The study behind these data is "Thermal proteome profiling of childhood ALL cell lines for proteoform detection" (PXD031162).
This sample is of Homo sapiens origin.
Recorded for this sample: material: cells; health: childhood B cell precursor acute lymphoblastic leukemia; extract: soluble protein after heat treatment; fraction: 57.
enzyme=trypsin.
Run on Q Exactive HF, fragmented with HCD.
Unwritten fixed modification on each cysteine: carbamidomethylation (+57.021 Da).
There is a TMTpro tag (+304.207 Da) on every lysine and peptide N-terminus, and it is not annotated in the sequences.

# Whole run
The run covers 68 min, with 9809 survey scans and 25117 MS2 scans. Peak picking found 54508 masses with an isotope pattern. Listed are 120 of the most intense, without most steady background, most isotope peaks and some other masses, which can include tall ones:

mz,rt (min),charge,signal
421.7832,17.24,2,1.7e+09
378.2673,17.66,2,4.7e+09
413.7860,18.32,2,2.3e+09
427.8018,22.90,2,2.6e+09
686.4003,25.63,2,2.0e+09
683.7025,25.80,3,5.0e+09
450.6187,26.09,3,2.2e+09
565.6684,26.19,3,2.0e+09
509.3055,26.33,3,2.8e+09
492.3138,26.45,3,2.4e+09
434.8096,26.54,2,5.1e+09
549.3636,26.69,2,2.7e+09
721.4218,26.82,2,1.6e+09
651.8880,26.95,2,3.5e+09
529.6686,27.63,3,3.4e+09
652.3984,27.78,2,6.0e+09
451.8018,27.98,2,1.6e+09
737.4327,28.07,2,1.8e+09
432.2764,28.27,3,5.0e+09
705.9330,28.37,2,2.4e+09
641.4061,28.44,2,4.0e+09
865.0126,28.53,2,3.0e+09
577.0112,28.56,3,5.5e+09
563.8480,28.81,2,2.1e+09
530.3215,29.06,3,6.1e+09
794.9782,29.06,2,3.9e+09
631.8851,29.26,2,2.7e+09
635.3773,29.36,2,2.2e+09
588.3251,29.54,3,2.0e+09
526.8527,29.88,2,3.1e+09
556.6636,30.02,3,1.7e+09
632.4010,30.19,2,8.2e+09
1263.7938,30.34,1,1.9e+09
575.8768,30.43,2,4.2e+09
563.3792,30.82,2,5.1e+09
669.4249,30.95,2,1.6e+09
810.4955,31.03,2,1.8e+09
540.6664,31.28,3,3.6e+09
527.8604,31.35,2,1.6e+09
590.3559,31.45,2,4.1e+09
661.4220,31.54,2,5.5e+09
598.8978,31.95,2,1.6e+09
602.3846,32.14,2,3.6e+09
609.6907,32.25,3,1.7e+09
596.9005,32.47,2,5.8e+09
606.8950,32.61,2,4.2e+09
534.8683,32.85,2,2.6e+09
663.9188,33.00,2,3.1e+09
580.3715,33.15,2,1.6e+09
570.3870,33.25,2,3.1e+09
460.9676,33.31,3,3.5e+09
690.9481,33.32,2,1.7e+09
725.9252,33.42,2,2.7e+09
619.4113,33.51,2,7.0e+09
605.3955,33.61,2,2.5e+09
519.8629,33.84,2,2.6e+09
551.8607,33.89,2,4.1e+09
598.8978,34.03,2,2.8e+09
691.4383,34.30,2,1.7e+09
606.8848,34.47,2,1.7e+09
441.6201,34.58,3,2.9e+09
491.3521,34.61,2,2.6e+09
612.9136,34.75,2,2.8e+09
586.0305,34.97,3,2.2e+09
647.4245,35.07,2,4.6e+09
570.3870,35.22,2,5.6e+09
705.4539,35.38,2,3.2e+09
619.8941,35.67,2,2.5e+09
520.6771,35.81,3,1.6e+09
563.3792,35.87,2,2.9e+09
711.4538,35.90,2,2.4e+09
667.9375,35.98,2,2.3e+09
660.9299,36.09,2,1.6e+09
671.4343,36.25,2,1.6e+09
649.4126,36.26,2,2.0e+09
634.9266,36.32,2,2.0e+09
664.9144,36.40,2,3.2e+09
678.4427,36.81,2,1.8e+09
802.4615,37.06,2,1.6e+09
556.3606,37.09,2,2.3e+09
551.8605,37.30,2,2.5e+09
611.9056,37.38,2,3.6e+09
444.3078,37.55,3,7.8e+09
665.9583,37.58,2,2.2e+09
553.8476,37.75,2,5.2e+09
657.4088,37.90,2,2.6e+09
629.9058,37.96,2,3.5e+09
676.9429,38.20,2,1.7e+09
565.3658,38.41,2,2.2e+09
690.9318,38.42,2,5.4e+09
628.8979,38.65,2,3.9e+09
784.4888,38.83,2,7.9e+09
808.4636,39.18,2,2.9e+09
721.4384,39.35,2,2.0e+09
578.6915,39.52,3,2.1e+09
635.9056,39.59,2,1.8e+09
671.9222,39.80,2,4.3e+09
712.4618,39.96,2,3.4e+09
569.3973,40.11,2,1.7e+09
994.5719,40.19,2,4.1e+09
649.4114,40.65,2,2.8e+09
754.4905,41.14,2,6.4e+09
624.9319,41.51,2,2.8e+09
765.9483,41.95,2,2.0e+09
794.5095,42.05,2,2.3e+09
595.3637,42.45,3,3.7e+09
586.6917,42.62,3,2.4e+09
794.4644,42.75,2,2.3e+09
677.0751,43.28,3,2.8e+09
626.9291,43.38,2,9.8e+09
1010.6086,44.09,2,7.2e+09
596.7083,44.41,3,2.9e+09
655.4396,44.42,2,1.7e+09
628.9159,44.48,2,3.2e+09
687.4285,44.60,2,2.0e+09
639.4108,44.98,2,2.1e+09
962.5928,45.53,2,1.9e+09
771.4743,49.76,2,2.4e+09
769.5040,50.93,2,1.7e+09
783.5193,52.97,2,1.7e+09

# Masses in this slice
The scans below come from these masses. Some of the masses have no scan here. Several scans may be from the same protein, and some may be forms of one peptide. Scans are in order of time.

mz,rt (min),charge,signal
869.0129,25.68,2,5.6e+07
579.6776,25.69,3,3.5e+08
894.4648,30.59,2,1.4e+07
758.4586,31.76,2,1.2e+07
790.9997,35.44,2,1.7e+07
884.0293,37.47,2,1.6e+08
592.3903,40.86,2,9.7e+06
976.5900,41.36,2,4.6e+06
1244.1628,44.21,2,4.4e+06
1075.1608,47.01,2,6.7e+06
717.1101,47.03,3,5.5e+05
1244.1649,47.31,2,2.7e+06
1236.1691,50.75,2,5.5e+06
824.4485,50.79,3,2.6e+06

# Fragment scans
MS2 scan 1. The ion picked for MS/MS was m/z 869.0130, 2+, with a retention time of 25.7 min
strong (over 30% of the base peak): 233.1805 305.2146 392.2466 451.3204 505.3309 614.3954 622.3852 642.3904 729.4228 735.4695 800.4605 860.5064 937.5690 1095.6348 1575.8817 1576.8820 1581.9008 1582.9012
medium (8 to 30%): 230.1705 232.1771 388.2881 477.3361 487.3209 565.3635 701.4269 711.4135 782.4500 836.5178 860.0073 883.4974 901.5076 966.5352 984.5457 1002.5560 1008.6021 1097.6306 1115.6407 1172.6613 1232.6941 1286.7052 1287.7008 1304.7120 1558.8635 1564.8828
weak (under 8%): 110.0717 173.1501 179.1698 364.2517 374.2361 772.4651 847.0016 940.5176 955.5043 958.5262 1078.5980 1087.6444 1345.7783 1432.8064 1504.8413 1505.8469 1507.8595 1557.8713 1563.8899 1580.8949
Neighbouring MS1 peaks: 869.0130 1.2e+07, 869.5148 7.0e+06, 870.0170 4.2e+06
Matches: {"SLHSATTIGNK": "very high"}
From: Host cell factor 1 (HCFC1, P51610)
Fragment matches: immonium H at 110.0717 | tag ion at 305.2146 | a1 at 364.2517 | b1 at 392.2466 | y1 at 451.3204 | a2 at 477.3361 | b2-H2O at 487.3209 | b2 at 505.3309 | y2 at 565.3635 | a3 at 614.3954 | y3 at 622.3852 | b3 at 642.3904 | a4 at 701.4269 | b4-H2O at 711.4135 | b4 at 729.4228 | y4 at 735.4695 | a5 at 772.4651 | b5-H2O at 782.4500 | b5 at 800.4605 | y5 at 836.5178 | precursor-H2O²⁺ at 860.0073 | precursor-NH3²⁺ at 860.5064 | b6-H2O at 883.4974 | b6 at 901.5076 | y6 at 937.5690 | b7-H2O at 984.5457 | b7 at 1002.5560 | y7 at 1008.6021 | y8-NH3 at 1078.5980 | a8 at 1087.6444 | y8 at 1095.6348 | b8-H2O at 1097.6306 | b8 at 1115.6407 | b9 at 1172.6613 | y9 at 1232.6941 | b10 at 1286.7052 | b10 13C at 1287.7008 | y10 at 1345.7783

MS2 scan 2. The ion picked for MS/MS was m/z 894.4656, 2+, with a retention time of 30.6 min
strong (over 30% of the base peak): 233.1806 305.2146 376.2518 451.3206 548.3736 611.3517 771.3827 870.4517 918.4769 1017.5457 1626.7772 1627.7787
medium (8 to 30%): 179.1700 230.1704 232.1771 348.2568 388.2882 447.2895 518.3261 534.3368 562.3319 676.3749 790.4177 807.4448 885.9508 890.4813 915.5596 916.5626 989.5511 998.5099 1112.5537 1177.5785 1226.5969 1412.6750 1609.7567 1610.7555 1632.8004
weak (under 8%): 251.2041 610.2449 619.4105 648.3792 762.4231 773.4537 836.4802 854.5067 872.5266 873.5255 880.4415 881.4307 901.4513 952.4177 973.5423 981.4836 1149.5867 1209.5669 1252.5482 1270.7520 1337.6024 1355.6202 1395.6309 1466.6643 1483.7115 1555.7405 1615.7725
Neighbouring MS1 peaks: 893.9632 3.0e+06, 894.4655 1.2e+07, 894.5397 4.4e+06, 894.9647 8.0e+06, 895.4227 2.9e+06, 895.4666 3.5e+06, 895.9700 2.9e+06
Matches: {"AWNNQVCCK": "very high"}
From: Host cell factor 1 (HCFC1, P51610)
Fragment matches: tag ion at 305.2146 | a1 at 348.2568 | b1 at 376.2518 | y1 at 451.3206 | a2 at 534.3368 | b2 at 562.3319 | y2 at 611.3517 | a3 at 648.3792 | b3 at 676.3749 | a4 at 762.4231 | y3 at 771.3827 | b4 at 790.4177 | y4 at 870.4517 | precursor-NH3²⁺ at 885.9508 | a5 at 890.4813 | b5-NH3 at 901.4513 | b5 at 918.4769 | y5-NH3 at 981.4836 | a6 at 989.5511 | y5 at 998.5099 | b6 at 1017.5457 | y6 at 1112.5537 | a7 at 1149.5867 | b7 at 1177.5785 | y7-NH3 at 1209.5669 | y7 at 1226.5969 | b8 at 1337.6024 | y8 at 1412.6750

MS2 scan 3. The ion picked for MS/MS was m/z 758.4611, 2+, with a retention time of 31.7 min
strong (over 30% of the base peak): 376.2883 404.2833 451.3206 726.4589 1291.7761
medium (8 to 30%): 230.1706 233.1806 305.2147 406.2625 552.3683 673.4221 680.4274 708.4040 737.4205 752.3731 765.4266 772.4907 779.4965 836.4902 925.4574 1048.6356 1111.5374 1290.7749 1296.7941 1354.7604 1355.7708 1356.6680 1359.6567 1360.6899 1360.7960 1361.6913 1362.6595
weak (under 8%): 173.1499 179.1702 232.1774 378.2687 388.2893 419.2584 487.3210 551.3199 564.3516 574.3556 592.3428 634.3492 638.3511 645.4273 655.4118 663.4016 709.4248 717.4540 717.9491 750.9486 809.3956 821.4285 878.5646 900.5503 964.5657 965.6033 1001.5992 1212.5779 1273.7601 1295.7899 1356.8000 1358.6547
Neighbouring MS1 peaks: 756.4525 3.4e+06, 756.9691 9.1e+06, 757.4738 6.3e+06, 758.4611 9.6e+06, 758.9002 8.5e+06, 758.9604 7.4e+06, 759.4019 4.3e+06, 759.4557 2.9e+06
Matches: {"VM[Oxidation]SVVQTK": "very high"}
From: Host cell factor 1 (HCFC1, P51610)
Fragment matches: tag ion at 305.2147 | a1 at 376.2883 | b1 at 404.2833 | y1 at 451.3206 | b2-CH4SO at 487.3210 | b2 at 551.3199 | y2 at 552.3683 | b3-CH4SO at 574.3556 | b3 at 638.3511 | y3-NH3 at 663.4016 | b4-CH4SO at 673.4221 | y3 at 680.4274 | a4 at 709.4248 | precursor-CH4SO²⁺ at 726.4589 | b4 at 737.4205 | b5-CH4SO at 772.4907 | y4 at 779.4965 | b5 at 836.4902 | y5 at 878.5646 | b6-CH4SO at 900.5503 | y6 at 965.6033 | b7-CH4SO at 1001.5992 | y7-CH4SO at 1048.6356

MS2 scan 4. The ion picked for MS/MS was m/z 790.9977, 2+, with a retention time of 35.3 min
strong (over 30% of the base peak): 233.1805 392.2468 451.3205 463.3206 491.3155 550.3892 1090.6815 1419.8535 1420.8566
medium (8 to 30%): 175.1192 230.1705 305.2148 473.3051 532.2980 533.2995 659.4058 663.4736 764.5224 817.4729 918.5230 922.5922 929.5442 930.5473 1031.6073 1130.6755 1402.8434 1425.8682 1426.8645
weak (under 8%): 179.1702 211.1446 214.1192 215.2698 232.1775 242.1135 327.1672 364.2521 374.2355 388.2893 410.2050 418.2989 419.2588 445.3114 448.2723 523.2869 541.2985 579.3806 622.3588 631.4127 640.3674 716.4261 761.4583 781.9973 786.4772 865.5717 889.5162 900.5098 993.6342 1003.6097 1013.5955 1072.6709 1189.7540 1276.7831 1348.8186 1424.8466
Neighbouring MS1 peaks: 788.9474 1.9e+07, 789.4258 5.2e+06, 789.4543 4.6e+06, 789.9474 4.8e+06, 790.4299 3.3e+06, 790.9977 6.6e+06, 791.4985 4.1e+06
Matches: {"SVPAGTTIVK": "very high"}
From: Host cell factor 1 (HCFC1, P51610)
Fragment matches: tag ion at 305.2148 | PAGT internal at 327.1672 | a1 at 364.2521 | b1 at 392.2468 | y1 at 451.3205 | a2 at 463.3206 | b2-H2O at 473.3051 | b2 at 491.3155 | PAGTTI internal at 541.2985 | y2 at 550.3892 | a4 at 631.4127 | b4 at 659.4058 | y3 at 663.4736 | b5 at 716.4261 | y4 at 764.5224 | precursor-H2O²⁺ at 781.9973 | b6 at 817.4729 | y5 at 865.5717 | b7-H2O at 900.5098 | b7 at 918.5230 | y6 at 922.5922 | y7 at 993.6342 | a8 at 1003.6097 | b8-H2O at 1013.5955 | b8 at 1031.6073 | y8-H2O at 1072.6709 | y8 at 1090.6815 | b9 at 1130.6755 | y9 at 1189.7540

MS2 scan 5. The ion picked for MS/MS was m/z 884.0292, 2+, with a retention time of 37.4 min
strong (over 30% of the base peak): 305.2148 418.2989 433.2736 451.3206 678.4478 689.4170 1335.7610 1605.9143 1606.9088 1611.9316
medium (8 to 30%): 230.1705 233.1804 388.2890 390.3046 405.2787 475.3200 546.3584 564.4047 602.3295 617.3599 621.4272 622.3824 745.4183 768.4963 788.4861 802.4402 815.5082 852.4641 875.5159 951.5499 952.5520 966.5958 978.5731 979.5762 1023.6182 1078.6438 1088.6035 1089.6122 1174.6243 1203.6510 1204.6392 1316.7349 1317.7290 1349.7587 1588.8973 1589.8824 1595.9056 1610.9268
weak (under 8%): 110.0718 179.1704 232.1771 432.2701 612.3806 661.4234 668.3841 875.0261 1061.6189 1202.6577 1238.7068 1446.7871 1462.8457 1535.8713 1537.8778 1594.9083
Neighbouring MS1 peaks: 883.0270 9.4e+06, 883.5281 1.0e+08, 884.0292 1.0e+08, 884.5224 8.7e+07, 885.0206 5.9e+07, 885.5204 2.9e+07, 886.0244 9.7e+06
Matches: {"LGHSFSLVGNK": "moderate"}
From: Host cell factor 1 (HCFC1, P51610), if the peptide is right
Fragment matches: immonium H at 110.0718 | tag ion at 305.2148 | a1 at 390.3046 | b1 at 418.2989 | y1 at 451.3206 | b2 at 475.3200 | b3 at 612.3806 | y3 at 622.3824 | precursor-H2O²⁺ at 875.0261 | precursor-NH3²⁺ at 875.5159 | b10 at 1316.7349 | b10 13C at 1317.7290 | y10 at 1349.7587
Looks chimeric with: QPSQGPTFGIK (2+), giving y2 at 564.4047 | b3 at 617.3599 | y3 at 621.4272 | b4 at 745.4183 | y4 at 768.4963 | b5 at 802.4402 | y6 at 966.5958 | y7 at 1023.6182 | y9 at 1238.7068 | y10 at 1335.7610

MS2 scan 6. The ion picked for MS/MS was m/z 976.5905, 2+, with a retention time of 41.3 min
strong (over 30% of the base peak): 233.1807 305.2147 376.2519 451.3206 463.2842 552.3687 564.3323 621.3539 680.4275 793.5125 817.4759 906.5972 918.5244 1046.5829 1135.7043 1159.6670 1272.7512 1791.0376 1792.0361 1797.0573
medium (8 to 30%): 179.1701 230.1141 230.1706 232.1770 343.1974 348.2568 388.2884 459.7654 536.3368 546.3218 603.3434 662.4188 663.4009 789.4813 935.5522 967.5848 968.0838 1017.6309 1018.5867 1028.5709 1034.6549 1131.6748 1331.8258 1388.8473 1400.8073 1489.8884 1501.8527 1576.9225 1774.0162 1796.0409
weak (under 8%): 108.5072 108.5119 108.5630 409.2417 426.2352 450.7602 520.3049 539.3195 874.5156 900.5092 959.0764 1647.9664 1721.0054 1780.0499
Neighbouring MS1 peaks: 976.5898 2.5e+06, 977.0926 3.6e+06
Matches: {"ASTGPVTQIIQTK": "very high"}
From: Host cell factor 1 (HCFC1, P51610)
Fragment matches: TQ internal at 230.1141 | tag ion at 305.2147 | TQI internal at 343.1974 | a1 at 348.2568 | b1 at 376.2519 | PVTQ internal at 426.2352 | y1 at 451.3206 | b2 at 463.2842 | a3 at 536.3368 | PVTQI internal at 539.3195 | b3-H2O at 546.3218 | y2 at 552.3687 | b3 at 564.3323 | b4-H2O at 603.3434 | b4 at 621.3539 | y3-H2O at 662.4188 | y3-NH3 at 663.4009 | y3 at 680.4275 | a6 at 789.4813 | y4 at 793.5125 | b6 at 817.4759 | b7-H2O at 900.5092 | y5 at 906.5972 | b7 at 918.5244 | precursor-H2O²⁺ at 967.5848 | precursor-NH3²⁺ at 968.0838 | y6-NH3 at 1017.6309 | a8 at 1018.5867 | b8-H2O at 1028.5709 | y6 at 1034.6549 | b8 at 1046.5829 | a9 at 1131.6748 | y7 at 1135.7043 | b9 at 1159.6670 | b10 at 1272.7512 | y9 at 1331.8258 | y10 at 1388.8473 | b11 at 1400.8073 | y11 at 1489.8884 | b12 at 1501.8527 | y12 at 1576.9225

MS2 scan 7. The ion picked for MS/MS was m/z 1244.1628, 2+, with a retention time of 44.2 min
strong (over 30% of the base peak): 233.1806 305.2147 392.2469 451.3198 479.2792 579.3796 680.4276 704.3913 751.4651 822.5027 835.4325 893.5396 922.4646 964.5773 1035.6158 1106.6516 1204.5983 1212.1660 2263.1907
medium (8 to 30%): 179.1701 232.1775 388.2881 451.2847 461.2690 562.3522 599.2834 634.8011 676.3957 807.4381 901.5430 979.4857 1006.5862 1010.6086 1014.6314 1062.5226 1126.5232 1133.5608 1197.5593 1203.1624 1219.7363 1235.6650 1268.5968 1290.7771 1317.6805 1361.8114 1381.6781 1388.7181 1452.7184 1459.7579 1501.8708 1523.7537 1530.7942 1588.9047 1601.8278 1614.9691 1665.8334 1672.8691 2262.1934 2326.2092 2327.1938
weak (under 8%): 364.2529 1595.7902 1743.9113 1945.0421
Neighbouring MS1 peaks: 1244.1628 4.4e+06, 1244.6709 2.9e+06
Matches: {"SSPQMSGM[Oxidation]AALAAAAAATQK": "very high"}
From: Host cell factor 1 (HCFC1, P51610)
Fragment matches: tag ion at 305.2147 | a1 at 364.2529 | b1 at 392.2469 | a2 at 451.2847 | y1 at 451.3198 | b2-H2O at 461.2690 | b2 at 479.2792 | y2-NH3 at 562.3522 | y2 at 579.3796 | a4 at 676.3957 | y3 at 680.4276 | b4 at 704.3913 | y4 at 751.4651 | a5 at 807.4381 | y5 at 822.5027 | b5 at 835.4325 | y6 at 893.5396 | b6 at 922.4646 | y7 at 964.5773 | b7 at 979.4857 | y8 at 1035.6158 | b8-CH4SO at 1062.5226 | y9 at 1106.6516 | b8 at 1126.5232 | b9-CH4SO at 1133.5608 | b9 at 1197.5593 | b10-CH4SO at 1204.5983 | precursor-CH4SO²⁺ at 1212.1660 | y10 at 1219.7363 | b10 at 1268.5968 | y11 at 1290.7771 | b11-CH4SO at 1317.6805 | y12 at 1361.8114 | b11 at 1381.6781 | b12-CH4SO at 1388.7181 | b12 at 1452.7184 | b13-CH4SO at 1459.7579 | y14-CH4SO at 1501.8708 | b13 at 1523.7537 | b14-CH4SO at 1530.7942 | y15-CH4SO at 1588.9047 | b15-CH4SO at 1601.8278 | b15 at 1665.8334 | b16-CH4SO at 1672.8691 | b17-CH4SO at 1743.9113 | y18-CH4SO at 1945.0421

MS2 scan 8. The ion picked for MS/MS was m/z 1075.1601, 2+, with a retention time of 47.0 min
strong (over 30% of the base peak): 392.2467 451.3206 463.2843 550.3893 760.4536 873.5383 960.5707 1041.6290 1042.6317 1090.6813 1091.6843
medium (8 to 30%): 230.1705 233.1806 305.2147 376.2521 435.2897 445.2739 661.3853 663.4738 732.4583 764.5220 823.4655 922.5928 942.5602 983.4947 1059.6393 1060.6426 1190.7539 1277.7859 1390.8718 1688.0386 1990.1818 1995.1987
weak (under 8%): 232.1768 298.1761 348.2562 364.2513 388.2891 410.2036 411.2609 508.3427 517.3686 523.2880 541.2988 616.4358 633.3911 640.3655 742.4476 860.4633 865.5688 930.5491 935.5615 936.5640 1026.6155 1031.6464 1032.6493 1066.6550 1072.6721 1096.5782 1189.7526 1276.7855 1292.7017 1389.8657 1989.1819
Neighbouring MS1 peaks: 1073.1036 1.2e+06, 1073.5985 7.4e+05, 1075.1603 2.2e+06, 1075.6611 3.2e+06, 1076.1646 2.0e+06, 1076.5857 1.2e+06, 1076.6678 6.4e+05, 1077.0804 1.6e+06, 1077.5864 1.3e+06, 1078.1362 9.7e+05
Compared with scan 4, the neutral mass is about 568.32 Da heavier. Recurring here: that scan's y1, y2, y3, y4, y5, y6, y8 and y9. Shifted by that mass: scan 4's b2 to 1059.6393 (b8 here).
Matches: {"SAPTVLSVPAGTTIVK": "very high"}
From: Host cell factor 1 (HCFC1, P51610)
Fragment matches: PTV internal at 298.1761 | tag ion at 305.2147 | a1 at 364.2513 | b1 at 392.2467 | PTVL internal at 411.2609 | a2 at 435.2897 | b2-H2O at 445.2739 | y1 at 451.3206 | b2 at 463.2843 | PAGTTI internal at 541.2988 | y2 at 550.3893 | a4 at 633.3911 | b4 at 661.3853 | y3 at 663.4738 | a5 at 732.4583 | b5-H2O at 742.4476 | b5 at 760.4536 | y4 at 764.5220 | y5 at 865.5688 | b6 at 873.5383 | y6 at 922.5928 | b7-H2O at 942.5602 | b7 at 960.5707 | a8 at 1031.6464 | a8 13C at 1032.6493 | b8-H2O at 1041.6290 | b8-H2O 13C at 1042.6317 | b8 at 1059.6393 | b8 13C at 1060.6426 | precursor-NH3²⁺ at 1066.6550 | y8-H2O at 1072.6721 | y8 at 1090.6813 | y8 13C at 1091.6843 | y9 at 1189.7526 | y10 at 1276.7855 | y10 13C at 1277.7859 | y11 at 1389.8657

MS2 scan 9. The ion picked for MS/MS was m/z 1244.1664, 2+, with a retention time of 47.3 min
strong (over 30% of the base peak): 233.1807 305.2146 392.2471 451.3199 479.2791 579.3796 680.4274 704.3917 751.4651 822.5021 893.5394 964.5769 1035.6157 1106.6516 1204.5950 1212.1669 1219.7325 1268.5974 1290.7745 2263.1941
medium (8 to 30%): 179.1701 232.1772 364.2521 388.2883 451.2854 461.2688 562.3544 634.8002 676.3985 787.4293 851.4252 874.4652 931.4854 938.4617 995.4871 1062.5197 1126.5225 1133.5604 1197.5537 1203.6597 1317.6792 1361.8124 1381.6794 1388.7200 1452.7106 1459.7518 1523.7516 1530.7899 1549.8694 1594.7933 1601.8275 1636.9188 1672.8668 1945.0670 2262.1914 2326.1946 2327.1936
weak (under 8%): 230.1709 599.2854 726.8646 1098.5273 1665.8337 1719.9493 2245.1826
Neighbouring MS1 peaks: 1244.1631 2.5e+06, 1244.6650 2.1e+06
The same precursor as scan 7, but 3 min later. A modification may sit on another residue here, which would move the fragments between the two sites. Recurring here: that scan's y5, y6, y7, y8, y9, y10, y11 and y12.
Matches: {"SSPQM[Oxidation]SGMAALAAAAAATQK": "very high"}
From: Host cell factor 1 (HCFC1, P51610)
Fragment matches: tag ion at 305.2146 | a1 at 364.2521 | b1 at 392.2471 | a2 at 451.2854 | y1 at 451.3199 | b2-H2O at 461.2688 | b2 at 479.2791 | y2-NH3 at 562.3544 | y2 at 579.3796 | a4 at 676.3985 | y3 at 680.4274 | b4 at 704.3917 | y4 at 751.4651 | b5-CH4SO at 787.4293 | y5 at 822.5021 | b5 at 851.4252 | b6-CH4SO at 874.4652 | y6 at 893.5394 | b7-CH4SO at 931.4854 | b6 at 938.4617 | y7 at 964.5769 | b7 at 995.4871 | y8 at 1035.6157 | b8-CH4SO at 1062.5197 | a8 at 1098.5273 | y9 at 1106.6516 | b8 at 1126.5225 | b9-CH4SO at 1133.5604 | b9 at 1197.5537 | b10-CH4SO at 1204.5950 | precursor-CH4SO²⁺ at 1212.1669 | y10 at 1219.7325 | b10 at 1268.5974 | y11 at 1290.7745 | b11-CH4SO at 1317.6792 | y12 at 1361.8124 | b11 at 1381.6794 | b12-CH4SO at 1388.7200 | b12 at 1452.7106 | b13-CH4SO at 1459.7518 | b13 at 1523.7516 | b14-CH4SO at 1530.7899 | y14 at 1549.8694 | b14 at 1594.7933 | b15-CH4SO at 1601.8275 | y15 at 1636.9188 | b15 at 1665.8337 | b16-CH4SO at 1672.8668 | y16-CH4SO at 1719.9493

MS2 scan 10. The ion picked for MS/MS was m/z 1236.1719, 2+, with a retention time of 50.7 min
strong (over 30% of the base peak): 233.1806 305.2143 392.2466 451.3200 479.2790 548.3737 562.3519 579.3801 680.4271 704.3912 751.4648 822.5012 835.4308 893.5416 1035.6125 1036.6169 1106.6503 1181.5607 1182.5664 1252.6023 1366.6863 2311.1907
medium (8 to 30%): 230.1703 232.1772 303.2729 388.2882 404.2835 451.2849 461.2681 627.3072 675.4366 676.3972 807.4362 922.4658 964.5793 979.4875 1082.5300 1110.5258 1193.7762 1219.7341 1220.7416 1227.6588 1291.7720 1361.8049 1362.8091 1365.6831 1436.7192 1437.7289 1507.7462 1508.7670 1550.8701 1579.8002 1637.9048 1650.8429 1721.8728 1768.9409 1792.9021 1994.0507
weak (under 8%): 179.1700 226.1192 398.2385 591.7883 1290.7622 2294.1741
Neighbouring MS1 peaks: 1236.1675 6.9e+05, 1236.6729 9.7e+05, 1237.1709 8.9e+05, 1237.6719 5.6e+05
Relative to scan 7, the neutral mass is about 15.98 Da lighter. Shared peaks include scan 7's y5, y6, y7, y8, y9, y10, y11 and y12. Moved by the same mass: that scan's b8 to 1110.5258, b9 to 1181.5607, b10 to 1252.6023, b11 to 1365.6831, b12 to 1436.7192.
Matches: {"SSPQMSGMAALAAAAAATQK": "very high"}
From: Host cell factor 1 (HCFC1, P51610)
Fragment matches: PQ internal at 226.1192 | tag ion at 305.2143 | b1 at 392.2466 | a2 at 451.2849 | y1 at 451.3200 | b2-H2O at 461.2681 | b2 at 479.2790 | y2-NH3 at 562.3519 | y2 at 579.3801 | a4 at 676.3972 | y3 at 680.4271 | b4 at 704.3912 | y4 at 751.4648 | a5 at 807.4362 | y5 at 822.5012 | b5 at 835.4308 | y6 at 893.5416 | b6 at 922.4658 | y7 at 964.5793 | b7 at 979.4875 | y8 at 1035.6125 | y8 13C at 1036.6169 | a8 at 1082.5300 | y9 at 1106.6503 | b8 at 1110.5258 | b9 at 1181.5607 | b9 13C at 1182.5664 | y10 at 1219.7341 | y10 13C at 1220.7416 | precursor-NH3²⁺ at 1227.6588 | b10 at 1252.6023 | y11 at 1290.7622 | y12 at 1361.8049 | y12 13C at 1362.8091 | b11 at 1365.6831 | b11 13C at 1366.6863 | b12 at 1436.7192 | b12 13C at 1437.7289 | b13 at 1507.7462

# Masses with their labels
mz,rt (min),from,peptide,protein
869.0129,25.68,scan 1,SLHSATTIGNK,HCFC1
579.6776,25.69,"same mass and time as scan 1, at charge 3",SLHSATTIGNK,HCFC1
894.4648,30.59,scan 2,AWNNQVCCK,HCFC1
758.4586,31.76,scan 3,VM[Oxidation]SVVQTK,HCFC1
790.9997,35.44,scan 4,SVPAGTTIVK,HCFC1
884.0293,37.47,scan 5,LGHSFSLVGNK (uncertain),"HCFC1, if the peptide is right"
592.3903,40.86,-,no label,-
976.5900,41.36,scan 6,ASTGPVTQIIQTK,HCFC1
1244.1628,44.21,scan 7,SSPQMSGM[Oxidation]AALAAAAAATQK,HCFC1
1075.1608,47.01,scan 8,SAPTVLSVPAGTTIVK,HCFC1
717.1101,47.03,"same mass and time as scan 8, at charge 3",SAPTVLSVPAGTTIVK,HCFC1
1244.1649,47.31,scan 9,SSPQM[Oxidation]SGMAALAAAAAATQK,HCFC1
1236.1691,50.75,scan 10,SSPQMSGMAALAAAAAATQK,HCFC1
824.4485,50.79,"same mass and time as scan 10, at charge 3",SSPQMSGMAALAAAAAATQK,HCFC1

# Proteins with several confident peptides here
- Scans 1, 2, 3, 4, 6, 7, 8, 9 and 10: 7 peptides of Host cell factor 1 (HCFC1, P51610). These scans cover residues 256-266, 346-354, 539-558, 563-578, 683-690 and 701-713 of its 2035 residues. Scan 5 may belong here too.